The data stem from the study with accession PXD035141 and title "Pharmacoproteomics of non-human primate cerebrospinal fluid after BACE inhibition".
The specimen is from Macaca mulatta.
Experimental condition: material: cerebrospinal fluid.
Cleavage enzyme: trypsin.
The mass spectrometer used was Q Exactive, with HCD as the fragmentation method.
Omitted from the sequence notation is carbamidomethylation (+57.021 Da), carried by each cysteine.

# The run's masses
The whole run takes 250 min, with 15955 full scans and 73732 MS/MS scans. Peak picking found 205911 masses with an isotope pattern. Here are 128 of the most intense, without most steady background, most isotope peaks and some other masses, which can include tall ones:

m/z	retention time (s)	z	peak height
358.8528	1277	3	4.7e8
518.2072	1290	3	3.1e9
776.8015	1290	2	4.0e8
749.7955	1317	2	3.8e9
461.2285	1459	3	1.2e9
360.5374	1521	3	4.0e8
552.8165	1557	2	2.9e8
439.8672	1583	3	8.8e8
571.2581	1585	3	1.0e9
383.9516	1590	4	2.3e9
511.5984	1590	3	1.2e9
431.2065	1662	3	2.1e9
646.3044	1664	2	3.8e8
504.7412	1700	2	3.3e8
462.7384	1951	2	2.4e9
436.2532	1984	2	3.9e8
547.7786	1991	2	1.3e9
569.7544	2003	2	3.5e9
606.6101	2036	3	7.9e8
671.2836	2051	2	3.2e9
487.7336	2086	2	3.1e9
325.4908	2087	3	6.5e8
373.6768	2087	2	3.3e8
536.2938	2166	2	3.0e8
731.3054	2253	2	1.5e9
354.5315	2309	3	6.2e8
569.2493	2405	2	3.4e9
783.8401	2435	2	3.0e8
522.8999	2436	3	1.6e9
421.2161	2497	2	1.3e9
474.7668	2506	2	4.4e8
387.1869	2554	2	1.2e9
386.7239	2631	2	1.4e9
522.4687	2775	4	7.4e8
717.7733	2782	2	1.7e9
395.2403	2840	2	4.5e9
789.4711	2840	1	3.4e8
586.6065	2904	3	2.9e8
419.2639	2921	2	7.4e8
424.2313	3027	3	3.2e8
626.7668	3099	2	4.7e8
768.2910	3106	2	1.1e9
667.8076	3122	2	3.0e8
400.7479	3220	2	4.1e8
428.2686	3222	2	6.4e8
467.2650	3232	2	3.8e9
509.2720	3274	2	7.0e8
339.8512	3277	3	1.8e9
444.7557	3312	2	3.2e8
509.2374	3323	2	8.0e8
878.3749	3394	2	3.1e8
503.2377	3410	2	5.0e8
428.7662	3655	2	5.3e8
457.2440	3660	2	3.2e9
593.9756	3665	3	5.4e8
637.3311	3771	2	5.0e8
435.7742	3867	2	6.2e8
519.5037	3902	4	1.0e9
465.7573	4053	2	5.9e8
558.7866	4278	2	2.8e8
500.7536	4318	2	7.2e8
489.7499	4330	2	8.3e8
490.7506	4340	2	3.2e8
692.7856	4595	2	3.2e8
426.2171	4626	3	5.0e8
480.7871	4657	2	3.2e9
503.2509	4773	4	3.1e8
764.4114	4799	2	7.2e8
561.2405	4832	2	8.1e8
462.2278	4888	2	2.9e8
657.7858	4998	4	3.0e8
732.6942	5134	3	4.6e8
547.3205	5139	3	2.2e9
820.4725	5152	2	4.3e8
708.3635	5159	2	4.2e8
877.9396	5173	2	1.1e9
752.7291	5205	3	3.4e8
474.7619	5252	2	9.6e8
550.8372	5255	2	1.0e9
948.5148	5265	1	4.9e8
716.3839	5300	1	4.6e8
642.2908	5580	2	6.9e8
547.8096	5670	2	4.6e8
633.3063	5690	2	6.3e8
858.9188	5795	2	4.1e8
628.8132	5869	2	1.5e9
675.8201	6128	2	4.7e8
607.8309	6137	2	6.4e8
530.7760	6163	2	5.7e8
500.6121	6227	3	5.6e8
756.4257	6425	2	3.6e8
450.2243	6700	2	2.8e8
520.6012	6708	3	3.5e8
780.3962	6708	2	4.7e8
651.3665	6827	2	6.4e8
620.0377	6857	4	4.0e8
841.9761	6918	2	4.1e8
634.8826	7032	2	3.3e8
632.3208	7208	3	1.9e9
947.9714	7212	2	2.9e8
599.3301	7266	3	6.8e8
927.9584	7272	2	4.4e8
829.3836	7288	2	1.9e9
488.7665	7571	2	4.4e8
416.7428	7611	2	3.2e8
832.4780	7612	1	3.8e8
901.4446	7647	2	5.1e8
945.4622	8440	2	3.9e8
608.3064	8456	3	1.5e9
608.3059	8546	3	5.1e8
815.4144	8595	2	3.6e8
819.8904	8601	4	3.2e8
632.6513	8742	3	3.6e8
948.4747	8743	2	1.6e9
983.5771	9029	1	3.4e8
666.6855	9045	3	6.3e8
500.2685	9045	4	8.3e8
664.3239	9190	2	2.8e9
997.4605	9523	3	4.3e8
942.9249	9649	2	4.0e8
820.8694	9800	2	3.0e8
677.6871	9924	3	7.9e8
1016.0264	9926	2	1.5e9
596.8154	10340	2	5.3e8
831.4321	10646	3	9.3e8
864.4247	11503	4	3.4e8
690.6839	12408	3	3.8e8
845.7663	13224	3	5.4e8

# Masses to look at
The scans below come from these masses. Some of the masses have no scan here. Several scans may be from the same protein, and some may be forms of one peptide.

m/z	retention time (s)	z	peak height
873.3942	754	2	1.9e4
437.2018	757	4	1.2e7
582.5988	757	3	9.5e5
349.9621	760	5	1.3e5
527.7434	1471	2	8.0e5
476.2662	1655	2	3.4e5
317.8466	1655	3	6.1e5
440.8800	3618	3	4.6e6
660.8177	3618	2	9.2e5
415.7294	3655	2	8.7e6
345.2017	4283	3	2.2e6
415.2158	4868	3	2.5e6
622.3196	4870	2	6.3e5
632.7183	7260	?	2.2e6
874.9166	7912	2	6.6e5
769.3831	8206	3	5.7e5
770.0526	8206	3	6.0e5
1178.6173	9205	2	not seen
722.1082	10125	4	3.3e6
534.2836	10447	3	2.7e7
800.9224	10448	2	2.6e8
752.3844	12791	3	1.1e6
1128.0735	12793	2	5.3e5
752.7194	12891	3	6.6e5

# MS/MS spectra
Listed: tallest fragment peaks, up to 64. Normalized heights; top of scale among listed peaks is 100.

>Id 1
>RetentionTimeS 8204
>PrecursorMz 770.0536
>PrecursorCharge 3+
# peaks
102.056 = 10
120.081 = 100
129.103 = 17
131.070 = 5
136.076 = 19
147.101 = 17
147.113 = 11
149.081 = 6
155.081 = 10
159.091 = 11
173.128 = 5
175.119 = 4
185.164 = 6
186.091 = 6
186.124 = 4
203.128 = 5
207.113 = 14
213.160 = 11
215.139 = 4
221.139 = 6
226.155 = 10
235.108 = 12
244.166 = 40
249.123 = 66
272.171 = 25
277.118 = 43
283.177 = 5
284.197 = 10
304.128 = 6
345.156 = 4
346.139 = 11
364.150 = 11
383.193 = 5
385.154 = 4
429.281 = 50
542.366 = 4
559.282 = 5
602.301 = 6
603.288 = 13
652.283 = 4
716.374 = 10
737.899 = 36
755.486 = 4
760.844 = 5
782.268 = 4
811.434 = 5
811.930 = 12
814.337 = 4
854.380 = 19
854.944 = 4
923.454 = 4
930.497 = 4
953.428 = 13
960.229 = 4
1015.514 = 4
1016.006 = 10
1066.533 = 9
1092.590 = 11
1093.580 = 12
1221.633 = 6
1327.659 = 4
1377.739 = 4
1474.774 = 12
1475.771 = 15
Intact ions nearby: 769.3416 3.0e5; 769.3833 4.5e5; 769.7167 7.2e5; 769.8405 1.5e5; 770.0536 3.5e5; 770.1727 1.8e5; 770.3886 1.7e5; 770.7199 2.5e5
Proposed peptide: FESFSSFPGVESSYNVLPGKK with an M+2 precursor (99%)
Explained peaks: [(102.056, "Imm-E"), (120.081, "Imm-F"), (129.103, "y1-H2O"), (136.076, "Imm-Y"), (147.113, "y1"), (155.081, "internal-PG"), (185.164, "internal-VL-CO"), (186.124, "internal-GK"), (207.113, "internal-SF-CO"), (213.160, "internal-VL"), (235.108, "internal-SF"), (249.123, "a2"), (277.118, "b2"), (283.177, "internal-PGK"), (346.139, "b3-H2O"), (364.150, "b3"), (383.193, "internal-PGVE"), (429.281, "y4"), (542.366, "y5"), (737.899, "y14^2"), (755.486, "y7"), (811.434, "y15^2"), (811.930, "y15^2 iso1"), (814.337, "b7-H2O"), (854.944, "y16^2"), (1015.514, "y19^2"), (1221.633, "y11"), (1377.739, "y13"), (1474.774, "y14"), (1475.771, "y14 iso1")]

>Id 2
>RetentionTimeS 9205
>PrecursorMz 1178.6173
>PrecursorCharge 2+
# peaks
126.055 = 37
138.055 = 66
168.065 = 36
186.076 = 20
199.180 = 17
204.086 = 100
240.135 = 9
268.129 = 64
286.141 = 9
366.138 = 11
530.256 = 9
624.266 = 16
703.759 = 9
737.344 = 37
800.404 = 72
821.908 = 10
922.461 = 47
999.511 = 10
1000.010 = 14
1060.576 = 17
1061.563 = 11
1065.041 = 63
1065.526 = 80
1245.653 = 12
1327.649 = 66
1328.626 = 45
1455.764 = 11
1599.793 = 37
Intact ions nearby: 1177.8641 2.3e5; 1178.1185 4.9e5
Proposed peptide: no confident match

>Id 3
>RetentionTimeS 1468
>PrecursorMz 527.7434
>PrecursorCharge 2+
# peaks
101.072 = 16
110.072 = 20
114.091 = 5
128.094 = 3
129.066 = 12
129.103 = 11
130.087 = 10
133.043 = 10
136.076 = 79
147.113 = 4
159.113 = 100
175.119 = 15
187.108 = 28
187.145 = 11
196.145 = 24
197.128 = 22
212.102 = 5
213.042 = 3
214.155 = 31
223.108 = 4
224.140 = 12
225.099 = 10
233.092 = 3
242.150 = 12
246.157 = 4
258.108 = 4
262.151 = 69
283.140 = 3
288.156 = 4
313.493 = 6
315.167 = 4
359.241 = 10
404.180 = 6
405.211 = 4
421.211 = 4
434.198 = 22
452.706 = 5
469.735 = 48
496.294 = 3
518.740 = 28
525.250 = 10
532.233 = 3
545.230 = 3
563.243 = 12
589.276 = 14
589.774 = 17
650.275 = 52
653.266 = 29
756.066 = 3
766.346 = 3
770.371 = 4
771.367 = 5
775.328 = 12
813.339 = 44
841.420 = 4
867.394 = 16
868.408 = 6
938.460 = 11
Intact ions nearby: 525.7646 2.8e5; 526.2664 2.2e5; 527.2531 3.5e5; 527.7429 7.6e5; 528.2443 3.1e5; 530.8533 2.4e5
Proposed peptide: QLYSEGDSR (99%)
Explained peaks: [(101.072, "a1"), (136.076, "Imm-Y"), (175.119, "y1"), (214.155, "a2"), (224.140, "b2-H2O"), (242.150, "b2"), (262.151, "y2"), (405.211, "b3"), (434.198, "y4"), (518.740, "precursor-H2O^2"), (545.230, "y5-H2O"), (563.243, "y5"), (650.275, "y6"), (775.328, "b7-H2O"), (813.339, "y7")]

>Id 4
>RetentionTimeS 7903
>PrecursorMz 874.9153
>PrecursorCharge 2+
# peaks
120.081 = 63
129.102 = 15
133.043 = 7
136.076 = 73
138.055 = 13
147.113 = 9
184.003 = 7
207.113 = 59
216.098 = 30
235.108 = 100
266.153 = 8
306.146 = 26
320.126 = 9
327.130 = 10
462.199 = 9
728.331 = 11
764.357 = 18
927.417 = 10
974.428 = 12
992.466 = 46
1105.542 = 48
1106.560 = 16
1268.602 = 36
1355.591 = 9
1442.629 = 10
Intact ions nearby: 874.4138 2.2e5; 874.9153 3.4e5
Proposed peptide: YAASSYLSLTSDQWR with an M+1 precursor (85%); alternatively something else (15%)
Explained peaks: [(136.076, "Imm-Y"), (207.113, "a2"), (235.108, "b2"), (306.146, "b3"), (462.199, "b5-H2O"), (992.466, "y8"), (1105.542, "y9"), (1268.602, "y10")]

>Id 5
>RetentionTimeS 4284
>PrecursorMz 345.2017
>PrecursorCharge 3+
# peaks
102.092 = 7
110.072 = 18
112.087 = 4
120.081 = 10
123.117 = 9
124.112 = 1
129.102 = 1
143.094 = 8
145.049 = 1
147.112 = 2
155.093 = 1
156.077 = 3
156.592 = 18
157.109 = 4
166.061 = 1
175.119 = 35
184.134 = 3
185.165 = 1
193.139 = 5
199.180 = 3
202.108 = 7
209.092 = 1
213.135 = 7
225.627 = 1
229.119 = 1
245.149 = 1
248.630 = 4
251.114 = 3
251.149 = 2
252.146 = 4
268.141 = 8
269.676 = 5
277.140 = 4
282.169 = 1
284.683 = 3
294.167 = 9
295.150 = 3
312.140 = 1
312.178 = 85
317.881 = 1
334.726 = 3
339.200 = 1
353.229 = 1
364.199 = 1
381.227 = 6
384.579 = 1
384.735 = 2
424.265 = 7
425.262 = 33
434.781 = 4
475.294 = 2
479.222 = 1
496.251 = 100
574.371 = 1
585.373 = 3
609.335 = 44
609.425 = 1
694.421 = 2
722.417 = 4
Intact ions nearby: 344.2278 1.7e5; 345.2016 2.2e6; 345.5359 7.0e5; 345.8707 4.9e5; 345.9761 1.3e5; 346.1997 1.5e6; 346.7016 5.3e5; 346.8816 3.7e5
Proposed peptide: (-17.03)-QRIDLLHR (99%)
Explained peaks: [(110.072, "Imm-H"), (112.087, "Imm-R-NH3"), (156.592, "y2^2"), (157.109, "y1-H2O"), (175.119, "y1"), (213.135, "y3^2"), (229.119, "internal-ID"), (248.630, "b4^2"), (251.114, "b2-NH3"), (251.149, "internal-LH"), (268.141, "b2"), (269.676, "y4^2"), (294.167, "y2-H2O"), (295.150, "y2-NH3"), (312.178, "y2"), (339.200, "precursor-H2O^3"), (353.229, "a3"), (364.199, "b3-NH3"), (381.227, "b3"), (425.262, "y3"), (479.222, "b4-NH3"), (496.251, "b4"), (609.335, "b5"), (694.421, "a6"), (722.417, "b6")]

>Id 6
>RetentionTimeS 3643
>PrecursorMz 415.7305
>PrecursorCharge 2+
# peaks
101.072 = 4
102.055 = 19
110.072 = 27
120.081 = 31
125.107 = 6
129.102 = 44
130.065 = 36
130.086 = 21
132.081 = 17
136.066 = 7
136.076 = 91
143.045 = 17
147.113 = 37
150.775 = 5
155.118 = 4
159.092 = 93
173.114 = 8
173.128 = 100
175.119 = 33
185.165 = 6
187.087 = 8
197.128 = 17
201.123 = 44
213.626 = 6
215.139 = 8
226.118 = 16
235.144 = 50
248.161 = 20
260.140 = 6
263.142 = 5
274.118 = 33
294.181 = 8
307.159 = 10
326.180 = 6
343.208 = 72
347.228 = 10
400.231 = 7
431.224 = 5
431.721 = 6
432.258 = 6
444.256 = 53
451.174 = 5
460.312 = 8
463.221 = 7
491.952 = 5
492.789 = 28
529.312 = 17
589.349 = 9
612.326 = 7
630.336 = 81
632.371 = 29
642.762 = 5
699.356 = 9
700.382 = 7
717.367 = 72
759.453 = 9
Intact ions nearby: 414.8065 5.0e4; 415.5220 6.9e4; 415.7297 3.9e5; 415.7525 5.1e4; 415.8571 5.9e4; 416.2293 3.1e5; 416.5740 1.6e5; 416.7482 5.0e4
Proposed peptide: LSWTPAR (98%)
Explained peaks: [(159.092, "Imm-W"), (173.128, "a2"), (175.119, "y1"), (201.123, "b2"), (213.626, "y4-H2O^2"), (274.118, "internal-SW"), (307.159, "y5-NH3^2"), (326.180, "y3-NH3"), (343.208, "y3"), (444.256, "y4"), (612.326, "y5-H2O"), (630.336, "y5"), (699.356, "y6-H2O"), (717.367, "y6")]

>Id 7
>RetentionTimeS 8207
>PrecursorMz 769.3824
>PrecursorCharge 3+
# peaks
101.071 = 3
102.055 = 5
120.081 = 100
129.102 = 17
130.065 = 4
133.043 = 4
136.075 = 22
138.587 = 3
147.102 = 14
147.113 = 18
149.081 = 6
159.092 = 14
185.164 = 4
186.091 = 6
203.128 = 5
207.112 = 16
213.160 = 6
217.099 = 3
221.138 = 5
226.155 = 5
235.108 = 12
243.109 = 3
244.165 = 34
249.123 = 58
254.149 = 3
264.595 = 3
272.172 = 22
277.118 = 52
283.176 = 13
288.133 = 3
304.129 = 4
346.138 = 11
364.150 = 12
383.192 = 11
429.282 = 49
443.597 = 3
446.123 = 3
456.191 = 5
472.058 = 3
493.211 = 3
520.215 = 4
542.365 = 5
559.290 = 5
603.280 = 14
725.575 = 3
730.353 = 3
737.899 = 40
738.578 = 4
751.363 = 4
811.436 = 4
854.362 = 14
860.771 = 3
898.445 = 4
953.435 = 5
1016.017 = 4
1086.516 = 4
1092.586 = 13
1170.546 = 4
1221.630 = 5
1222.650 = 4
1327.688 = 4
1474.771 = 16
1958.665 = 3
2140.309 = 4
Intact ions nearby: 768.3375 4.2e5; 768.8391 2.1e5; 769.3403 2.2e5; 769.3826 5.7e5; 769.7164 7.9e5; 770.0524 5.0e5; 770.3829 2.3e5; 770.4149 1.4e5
Proposed peptide: FESFSSFPGVESSYNVLPGKK (90%)
Explained peaks: [(102.055, "Imm-E"), (120.081, "Imm-F"), (129.102, "y1-H2O"), (136.075, "Imm-Y"), (147.113, "y1"), (185.164, "internal-VL-CO"), (207.112, "internal-SF-CO"), (213.160, "internal-VL"), (217.099, "internal-SF-H2O"), (235.108, "internal-SF"), (249.123, "a2"), (254.149, "internal-PGV"), (277.118, "b2"), (283.176, "internal-PGK"), (346.138, "b3-H2O"), (364.150, "b3"), (383.192, "internal-PGVE"), (429.282, "y4"), (493.211, "b4-H2O"), (542.365, "y5"), (737.899, "y14^2"), (811.436, "y15^2")]

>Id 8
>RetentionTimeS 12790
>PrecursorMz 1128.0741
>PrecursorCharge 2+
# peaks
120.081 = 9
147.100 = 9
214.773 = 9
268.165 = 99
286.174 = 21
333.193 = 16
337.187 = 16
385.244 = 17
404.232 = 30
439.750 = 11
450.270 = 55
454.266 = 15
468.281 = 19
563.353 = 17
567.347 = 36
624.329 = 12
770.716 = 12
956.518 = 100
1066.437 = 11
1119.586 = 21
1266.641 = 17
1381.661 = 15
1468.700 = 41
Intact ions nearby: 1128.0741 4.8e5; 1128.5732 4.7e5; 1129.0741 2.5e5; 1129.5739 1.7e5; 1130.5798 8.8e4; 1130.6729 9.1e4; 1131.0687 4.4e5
Proposed peptide: ATLVCQISDFYPGAVEVAWK with an M+1 precursor (90%)
Explained peaks: [(120.081, "Imm-F"), (268.165, "b3-H2O"), (286.174, "b3"), (333.193, "y2"), (385.244, "b4"), (404.232, "y3"), (956.518, "y9"), (1119.586, "y10"), (1266.641, "y11"), (1381.661, "y12"), (1468.700, "y13")]

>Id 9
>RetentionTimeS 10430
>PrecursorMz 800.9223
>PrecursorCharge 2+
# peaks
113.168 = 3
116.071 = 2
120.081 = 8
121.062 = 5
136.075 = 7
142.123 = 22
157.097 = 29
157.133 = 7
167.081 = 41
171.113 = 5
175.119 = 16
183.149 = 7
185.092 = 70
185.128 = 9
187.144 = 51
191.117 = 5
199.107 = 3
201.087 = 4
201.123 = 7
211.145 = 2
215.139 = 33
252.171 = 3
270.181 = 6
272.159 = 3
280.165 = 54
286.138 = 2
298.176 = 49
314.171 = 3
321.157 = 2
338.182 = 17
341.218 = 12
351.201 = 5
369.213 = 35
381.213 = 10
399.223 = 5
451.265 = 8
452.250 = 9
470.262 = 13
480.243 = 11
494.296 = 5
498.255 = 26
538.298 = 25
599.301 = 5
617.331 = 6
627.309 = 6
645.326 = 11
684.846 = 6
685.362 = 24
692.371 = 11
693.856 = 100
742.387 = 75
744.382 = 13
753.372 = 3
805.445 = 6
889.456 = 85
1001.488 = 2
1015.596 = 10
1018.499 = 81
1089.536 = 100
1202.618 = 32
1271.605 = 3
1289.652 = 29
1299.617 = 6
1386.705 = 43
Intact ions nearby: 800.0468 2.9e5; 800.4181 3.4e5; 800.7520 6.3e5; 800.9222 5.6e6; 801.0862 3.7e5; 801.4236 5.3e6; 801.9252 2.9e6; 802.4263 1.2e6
Proposed peptide: ITPSLAEFGFSLYR (99%)
Explained peaks: [(120.081, "Imm-F"), (136.075, "Imm-Y"), (157.097, "internal-PS-CO"), (157.133, "internal-LA-CO"), (167.081, "internal-PS-H2O"), (171.113, "internal-TP-CO"), (175.119, "y1"), (185.092, "internal-PS"), (185.128, "internal-LA"), (187.144, "a2"), (199.107, "internal-TP"), (201.087, "internal-AE"), (201.123, "internal-SL"), (215.139, "b2"), (272.159, "internal-SLA"), (280.165, "internal-PSL-H2O"), (286.138, "internal-TPS"), (298.176, "internal-PSL"), (314.171, "internal-LAE"), (321.157, "y2-NH3"), (338.182, "y2"), (369.213, "internal-PSLA"), (381.213, "b4-H2O"), (399.223, "b4"), (451.265, "y3"), (494.296, "b5-H2O"), (498.255, "internal-PSLAE"), (538.298, "y4"), (645.326, "y11^2"), (684.846, "y12-H2O^2"), (685.362, "y5"), (693.856, "y12^2"), (742.387, "y6"), (744.382, "y13^2"), (889.456, "y7"), (1018.499, "y8"), (1089.536, "y9"), (1202.618, "y10"), (1289.652, "y11"), (1386.705, "y12")]

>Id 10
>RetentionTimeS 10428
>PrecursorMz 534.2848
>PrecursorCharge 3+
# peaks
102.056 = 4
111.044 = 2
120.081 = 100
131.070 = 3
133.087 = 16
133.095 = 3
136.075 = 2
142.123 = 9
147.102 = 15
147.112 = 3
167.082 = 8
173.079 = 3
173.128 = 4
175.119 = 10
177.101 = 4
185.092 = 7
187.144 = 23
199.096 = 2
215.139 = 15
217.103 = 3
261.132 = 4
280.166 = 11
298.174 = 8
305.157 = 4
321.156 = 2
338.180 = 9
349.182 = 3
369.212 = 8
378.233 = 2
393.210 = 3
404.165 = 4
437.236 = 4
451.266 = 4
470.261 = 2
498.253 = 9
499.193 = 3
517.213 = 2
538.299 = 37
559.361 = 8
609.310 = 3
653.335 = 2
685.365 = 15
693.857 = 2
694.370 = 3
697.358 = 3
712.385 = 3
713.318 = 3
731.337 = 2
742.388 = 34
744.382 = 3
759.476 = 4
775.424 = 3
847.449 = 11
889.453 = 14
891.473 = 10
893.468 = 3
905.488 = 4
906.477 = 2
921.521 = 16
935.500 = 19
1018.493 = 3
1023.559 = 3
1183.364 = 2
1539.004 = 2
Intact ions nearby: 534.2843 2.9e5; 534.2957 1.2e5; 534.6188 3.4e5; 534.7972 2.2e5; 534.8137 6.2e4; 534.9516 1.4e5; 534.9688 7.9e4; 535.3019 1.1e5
Same neutral mass as scan 9, at another charge and at about the same time. Recurring here: scan 9's y3, y4, y5, y6, y7, y8, y12^2 and y13^2.
Proposed peptide: ITPSLAEFGFSLYR (99%)
Explained peaks: [(102.056, "Imm-E"), (120.081, "Imm-F"), (136.075, "Imm-Y"), (167.082, "internal-PS-H2O"), (175.119, "y1"), (185.092, "internal-PS"), (187.144, "a2"), (215.139, "b2"), (280.166, "internal-PSL-H2O"), (298.174, "internal-PSL"), (321.156, "y2-NH3"), (338.180, "y2"), (369.212, "internal-PSLA"), (451.266, "y3"), (498.253, "internal-PSLAE"), (538.299, "y4"), (685.365, "y5"), (693.857, "y12^2"), (694.370, "b7-H2O"), (712.385, "b7"), (742.388, "y6"), (744.382, "y13^2"), (889.453, "y7"), (1018.493, "y8")]

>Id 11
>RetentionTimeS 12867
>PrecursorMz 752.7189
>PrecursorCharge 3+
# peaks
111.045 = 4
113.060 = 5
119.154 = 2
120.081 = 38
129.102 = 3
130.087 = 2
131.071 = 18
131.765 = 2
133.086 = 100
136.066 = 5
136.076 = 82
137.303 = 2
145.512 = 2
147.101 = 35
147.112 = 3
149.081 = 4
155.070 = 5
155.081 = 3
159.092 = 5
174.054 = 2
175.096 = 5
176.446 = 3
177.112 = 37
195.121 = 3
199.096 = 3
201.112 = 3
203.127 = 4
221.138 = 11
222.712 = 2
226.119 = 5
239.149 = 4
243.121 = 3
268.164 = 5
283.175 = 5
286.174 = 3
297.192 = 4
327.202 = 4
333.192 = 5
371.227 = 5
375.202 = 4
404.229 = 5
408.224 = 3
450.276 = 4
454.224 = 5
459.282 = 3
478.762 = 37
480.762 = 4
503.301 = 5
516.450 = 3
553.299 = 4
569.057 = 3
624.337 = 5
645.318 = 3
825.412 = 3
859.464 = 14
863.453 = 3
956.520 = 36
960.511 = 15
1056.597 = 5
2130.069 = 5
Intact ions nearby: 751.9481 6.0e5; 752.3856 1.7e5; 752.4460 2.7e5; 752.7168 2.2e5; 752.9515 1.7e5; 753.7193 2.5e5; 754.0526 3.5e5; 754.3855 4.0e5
Proposed peptide: ATLVCQISDFYPGAVEVAWK with an M+2 precursor (90%)
Explained peaks: [(120.081, "Imm-F"), (129.102, "y1-H2O"), (130.087, "y1-NH3"), (136.076, "Imm-Y"), (147.112, "y1"), (155.081, "b2-H2O"), (159.092, "Imm-W"), (226.119, "internal-PGA"), (268.164, "b3-H2O"), (286.174, "b3"), (333.192, "y2"), (404.229, "y3"), (478.762, "y9^2"), (503.301, "y4"), (553.299, "internal-PGAVEV"), (859.464, "y8"), (956.520, "y9")]

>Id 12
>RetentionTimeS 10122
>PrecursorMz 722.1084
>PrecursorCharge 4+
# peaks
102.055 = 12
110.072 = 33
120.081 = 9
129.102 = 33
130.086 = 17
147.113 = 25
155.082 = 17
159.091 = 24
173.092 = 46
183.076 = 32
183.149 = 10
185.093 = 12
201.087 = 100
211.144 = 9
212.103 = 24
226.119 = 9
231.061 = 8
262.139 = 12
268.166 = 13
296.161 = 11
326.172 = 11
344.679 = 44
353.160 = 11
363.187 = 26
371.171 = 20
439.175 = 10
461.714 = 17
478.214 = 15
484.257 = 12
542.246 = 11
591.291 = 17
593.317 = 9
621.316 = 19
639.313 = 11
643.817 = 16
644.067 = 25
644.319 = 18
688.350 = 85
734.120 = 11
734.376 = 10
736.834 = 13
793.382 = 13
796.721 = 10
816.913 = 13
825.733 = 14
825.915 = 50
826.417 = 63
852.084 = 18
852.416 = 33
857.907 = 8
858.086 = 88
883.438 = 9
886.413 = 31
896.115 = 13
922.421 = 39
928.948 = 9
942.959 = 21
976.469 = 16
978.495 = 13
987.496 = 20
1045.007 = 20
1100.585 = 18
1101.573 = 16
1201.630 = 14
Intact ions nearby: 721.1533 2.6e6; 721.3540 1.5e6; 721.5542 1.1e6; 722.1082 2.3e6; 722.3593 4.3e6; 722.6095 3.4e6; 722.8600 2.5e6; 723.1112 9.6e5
Proposed peptide: EALPSWLHWDPQSHTLEGLPLDTDK (99%)
Explained peaks: [(102.055, "a1"), (110.072, "Imm-H"), (129.102, "y1-H2O"), (130.086, "y1-NH3"), (147.113, "y1"), (159.091, "Imm-W"), (173.092, "a2"), (183.076, "b2-H2O"), (183.149, "internal-LP-CO"), (185.093, "internal-PS"), (201.087, "b2"), (211.144, "internal-LP"), (226.119, "internal-PQ"), (262.139, "y2"), (268.166, "internal-GLP"), (296.161, "b3-H2O"), (326.172, "internal-PLD"), (344.679, "y6^2"), (353.160, "internal-PSW-H2O"), (363.187, "y3"), (371.171, "internal-PSW"), (439.175, "internal-HWD"), (478.214, "y4"), (484.257, "internal-LPSW"), (542.246, "internal-PLDTD"), (591.291, "y5"), (621.316, "internal-PSWLH"), (643.817, "y22^4"), (644.067, "y22^4 iso1"), (644.319, "y22^4 iso2"), (688.350, "y6"), (796.721, "y20^3"), (816.913, "y15-H2O^2"), (825.733, "y21^3"), (825.915, "y15^2"), (826.417, "y15^2 iso1"), (858.086, "y22^3"), (883.438, "y16^2"), (976.469, "y17^2"), (987.496, "y9"), (1045.007, "y18^2"), (1100.585, "y10"), (1201.630, "y11")]

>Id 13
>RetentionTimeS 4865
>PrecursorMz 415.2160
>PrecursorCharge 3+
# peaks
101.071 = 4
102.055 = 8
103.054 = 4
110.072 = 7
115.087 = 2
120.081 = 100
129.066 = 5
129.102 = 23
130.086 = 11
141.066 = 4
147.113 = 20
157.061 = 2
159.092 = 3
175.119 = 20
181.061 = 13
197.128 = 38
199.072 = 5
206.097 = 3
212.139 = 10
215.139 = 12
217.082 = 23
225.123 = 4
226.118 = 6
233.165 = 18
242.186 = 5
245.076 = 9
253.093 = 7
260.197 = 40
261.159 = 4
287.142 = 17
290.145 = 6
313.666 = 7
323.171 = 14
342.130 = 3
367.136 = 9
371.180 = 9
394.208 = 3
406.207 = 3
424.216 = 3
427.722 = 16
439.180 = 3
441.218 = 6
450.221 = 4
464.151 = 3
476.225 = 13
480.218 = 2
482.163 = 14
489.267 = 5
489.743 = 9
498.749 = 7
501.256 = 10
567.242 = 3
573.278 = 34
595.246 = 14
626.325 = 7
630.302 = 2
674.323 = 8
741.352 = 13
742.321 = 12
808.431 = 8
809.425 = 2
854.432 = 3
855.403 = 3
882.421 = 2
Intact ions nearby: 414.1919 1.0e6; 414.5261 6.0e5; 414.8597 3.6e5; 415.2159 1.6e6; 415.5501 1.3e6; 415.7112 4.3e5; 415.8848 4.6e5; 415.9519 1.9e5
Proposed peptide: ELFLDHNDLK (99%)
Explained peaks: [(102.055, "a1"), (110.072, "Imm-H"), (120.081, "Imm-F"), (129.102, "y1-H2O"), (130.086, "y1-NH3"), (147.113, "y1"), (215.139, "a2"), (225.123, "b2-H2O"), (242.186, "y2-H2O"), (260.197, "y2"), (313.666, "y5^2"), (367.136, "internal-DHN"), (371.180, "y6^2"), (427.722, "y7^2"), (480.218, "internal-LDHN"), (482.163, "internal-DHND"), (489.267, "y4"), (501.256, "y8^2"), (626.325, "y5"), (741.352, "y6"), (854.432, "y7")]

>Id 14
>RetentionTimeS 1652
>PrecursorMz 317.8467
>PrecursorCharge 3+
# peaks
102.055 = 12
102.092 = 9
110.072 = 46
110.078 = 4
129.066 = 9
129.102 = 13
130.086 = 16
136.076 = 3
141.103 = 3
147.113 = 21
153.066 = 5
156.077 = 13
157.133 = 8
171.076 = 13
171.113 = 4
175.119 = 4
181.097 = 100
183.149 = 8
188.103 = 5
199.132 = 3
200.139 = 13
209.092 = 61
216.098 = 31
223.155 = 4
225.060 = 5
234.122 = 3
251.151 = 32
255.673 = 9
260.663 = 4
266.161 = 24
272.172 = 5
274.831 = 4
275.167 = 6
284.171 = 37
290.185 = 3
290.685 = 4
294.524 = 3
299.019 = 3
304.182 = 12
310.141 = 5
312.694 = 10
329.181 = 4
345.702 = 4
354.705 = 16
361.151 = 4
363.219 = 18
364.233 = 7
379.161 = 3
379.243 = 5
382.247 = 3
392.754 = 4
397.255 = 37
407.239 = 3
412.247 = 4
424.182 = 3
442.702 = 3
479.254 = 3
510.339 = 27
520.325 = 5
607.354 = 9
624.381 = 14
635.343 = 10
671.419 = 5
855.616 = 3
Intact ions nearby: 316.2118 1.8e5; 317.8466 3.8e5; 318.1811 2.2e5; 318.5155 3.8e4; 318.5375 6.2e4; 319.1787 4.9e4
Proposed peptide: EPTNLLHK (99%)
Explained peaks: [(102.055, "a1"), (110.072, "Imm-H"), (129.102, "y1-H2O"), (130.086, "y1-NH3"), (147.113, "y1"), (188.103, "internal-TN-CO"), (199.132, "y3^2"), (209.092, "b2-H2O"), (216.098, "internal-TN"), (223.155, "internal-LH-CO"), (251.151, "internal-LH"), (255.673, "y4^2"), (266.161, "y2-H2O"), (274.831, "y7^3"), (284.171, "y2"), (304.182, "y5-NH3^2"), (310.141, "b3-H2O"), (312.694, "y5^2"), (329.181, "internal-TNL"), (354.705, "y6-NH3^2"), (363.219, "y6^2"), (364.233, "internal-LLH"), (379.243, "y3-H2O"), (397.255, "y3"), (424.182, "b4-H2O"), (510.339, "y4"), (607.354, "y5-NH3"), (624.381, "y5")]

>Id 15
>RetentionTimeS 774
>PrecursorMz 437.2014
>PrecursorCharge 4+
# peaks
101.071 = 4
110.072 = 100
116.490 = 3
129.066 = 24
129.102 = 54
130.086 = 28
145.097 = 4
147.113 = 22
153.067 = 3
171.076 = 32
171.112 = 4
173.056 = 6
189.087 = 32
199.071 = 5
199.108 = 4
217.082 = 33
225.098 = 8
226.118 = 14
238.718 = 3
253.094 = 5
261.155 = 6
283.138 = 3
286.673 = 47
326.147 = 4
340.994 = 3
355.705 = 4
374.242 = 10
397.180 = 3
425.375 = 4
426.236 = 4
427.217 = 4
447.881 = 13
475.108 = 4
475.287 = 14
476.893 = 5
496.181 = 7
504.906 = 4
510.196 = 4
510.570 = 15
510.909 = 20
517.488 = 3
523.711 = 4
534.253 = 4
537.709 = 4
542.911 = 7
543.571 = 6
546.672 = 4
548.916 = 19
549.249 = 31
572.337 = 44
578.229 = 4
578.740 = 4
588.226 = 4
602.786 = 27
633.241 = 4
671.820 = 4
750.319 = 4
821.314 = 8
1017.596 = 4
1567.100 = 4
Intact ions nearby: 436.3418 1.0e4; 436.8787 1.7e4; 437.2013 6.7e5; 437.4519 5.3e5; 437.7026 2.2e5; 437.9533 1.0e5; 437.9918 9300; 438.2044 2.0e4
Proposed peptide: TDTSHHDQDHPTLNK (99%)
Explained peaks: [(101.071, "Imm-Q"), (110.072, "Imm-H"), (129.102, "y1-H2O"), (130.086, "y1-NH3"), (147.113, "y1"), (171.112, "internal-PT-CO"), (189.087, "a2"), (199.071, "b2-H2O"), (199.108, "internal-PT"), (217.082, "b2"), (225.098, "internal-SH"), (253.094, "internal-HD"), (261.155, "y2"), (286.673, "y5^2"), (326.147, "internal-TSH"), (374.242, "y3"), (426.236, "internal-PTLN"), (447.881, "y11^3"), (475.287, "y4"), (476.893, "y12^3"), (496.181, "internal-HDQD"), (510.196, "b9-H2O^2"), (510.570, "y13^3"), (510.909, "y13^3 iso1"), (534.253, "y9^2"), (548.916, "y14^3"), (549.249, "y14^3 iso1"), (572.337, "y5"), (602.786, "y10^2")]

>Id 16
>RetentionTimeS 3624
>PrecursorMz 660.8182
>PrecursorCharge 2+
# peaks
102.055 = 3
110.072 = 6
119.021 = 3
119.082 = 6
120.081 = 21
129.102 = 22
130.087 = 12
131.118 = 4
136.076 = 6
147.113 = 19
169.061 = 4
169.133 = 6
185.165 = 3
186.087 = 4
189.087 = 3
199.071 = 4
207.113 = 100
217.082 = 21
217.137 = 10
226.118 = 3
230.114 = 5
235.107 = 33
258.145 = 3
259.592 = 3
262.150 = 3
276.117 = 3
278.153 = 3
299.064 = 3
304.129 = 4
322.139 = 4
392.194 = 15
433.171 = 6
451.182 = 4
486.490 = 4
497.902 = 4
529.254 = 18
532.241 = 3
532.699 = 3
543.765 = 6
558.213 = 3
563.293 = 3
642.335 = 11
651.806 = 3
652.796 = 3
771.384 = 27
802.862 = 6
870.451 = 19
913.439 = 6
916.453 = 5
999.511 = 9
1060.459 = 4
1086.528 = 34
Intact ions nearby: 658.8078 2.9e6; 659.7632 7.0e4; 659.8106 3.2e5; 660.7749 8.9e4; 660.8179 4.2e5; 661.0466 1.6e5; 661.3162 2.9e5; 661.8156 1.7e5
Proposed peptide: SFSEVELHNMK (99%)
Explained peaks: [(102.055, "Imm-E"), (110.072, "Imm-H"), (120.081, "Imm-F"), (129.102, "y1-H2O"), (130.087, "y1-NH3"), (147.113, "y1"), (189.087, "internal-SE-CO"), (199.071, "internal-SE-H2O"), (207.113, "a2"), (217.082, "internal-SE"), (235.107, "b2"), (278.153, "y2"), (304.129, "b3-H2O"), (322.139, "b3"), (392.194, "y3"), (433.171, "b4-H2O"), (451.182, "b4"), (529.254, "y4"), (532.241, "b5-H2O"), (543.765, "y9^2"), (642.335, "y5"), (651.806, "precursor-H2O^2"), (771.384, "y6"), (870.451, "y7"), (1086.528, "y9")]

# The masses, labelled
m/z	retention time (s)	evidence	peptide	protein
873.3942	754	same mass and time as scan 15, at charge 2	TDTSHHDQDHPTLNK	SERPINA1
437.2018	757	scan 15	TDTSHHDQDHPTLNK	SERPINA1
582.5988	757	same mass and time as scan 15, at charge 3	TDTSHHDQDHPTLNK	SERPINA1
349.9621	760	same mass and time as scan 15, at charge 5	TDTSHHDQDHPTLNK	SERPINA1
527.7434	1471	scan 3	QLYSEGDSR	ECM2
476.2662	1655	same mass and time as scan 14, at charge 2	EPTNLLHK	ECM2
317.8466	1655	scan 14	EPTNLLHK	ECM2
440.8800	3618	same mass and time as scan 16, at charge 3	SFSEVELHNMK	DAG1
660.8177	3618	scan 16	SFSEVELHNMK	DAG1
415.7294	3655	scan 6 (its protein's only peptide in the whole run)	LSWTPAR	IGLV7-88 (rests on one peptide)
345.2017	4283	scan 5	(-17.03)-QRIDLLHR	DAG1
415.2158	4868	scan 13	ELFLDHNDLK	ECM2
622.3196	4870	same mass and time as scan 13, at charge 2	ELFLDHNDLK	ECM2
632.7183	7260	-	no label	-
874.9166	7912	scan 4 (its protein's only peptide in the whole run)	YAASSYLSLTSDQWR with an M+1 precursor	Ig-like domain-containing protein (G7N3E8) (rests on one peptide)
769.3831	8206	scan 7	FESFSSFPGVESSYNVLPGKK	ECM2
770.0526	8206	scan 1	FESFSSFPGVESSYNVLPGKK with an M+2 precursor	ECM2
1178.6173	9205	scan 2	no label	-
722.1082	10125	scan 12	EALPSWLHWDPQSHTLEGLPLDTDK	DAG1
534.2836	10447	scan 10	ITPSLAEFGFSLYR	SERPINA1
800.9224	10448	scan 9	ITPSLAEFGFSLYR	SERPINA1
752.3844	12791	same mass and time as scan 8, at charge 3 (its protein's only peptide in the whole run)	ATLVCQISDFYPGAVEVAWK with an M+1 precursor	Ig-like domain-containing protein (G7N3E8) (rests on one peptide)
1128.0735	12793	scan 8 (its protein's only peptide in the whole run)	ATLVCQISDFYPGAVEVAWK with an M+1 precursor	Ig-like domain-containing protein (G7N3E8) (rests on one peptide)
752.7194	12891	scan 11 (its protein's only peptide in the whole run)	ATLVCQISDFYPGAVEVAWK with an M+2 precursor	Ig-like domain-containing protein (G7N3E8) (rests on one peptide)

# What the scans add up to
- Scans 1, 3, 7, 13 and 14: 4 peptides of Extracellular matrix protein 2 (ECM2, A0A5F7ZDN1). These scans cover residues 80-100, 164-171, 215-223 and 591-600 of its 719 residues.
- Scans 4, 8 and 11: 2 peptides of Ig-like domain-containing protein (EGK_02864, G7N3E8). These scans cover residues 23-42 and 65-79 of its 105 residues.
- Scans 5, 12 and 16: 3 peptides of Dystroglycan 1 (DAG1, I0FPJ6). These scans cover residues 101-125, 205-212 and 215-225 of its 894 residues.
- Scans 9, 10 and 15: 2 peptides of Alpha-1-antitrypsin (SERPINA1, F6U0C8). These scans cover residues 75-103 of its 458 residues.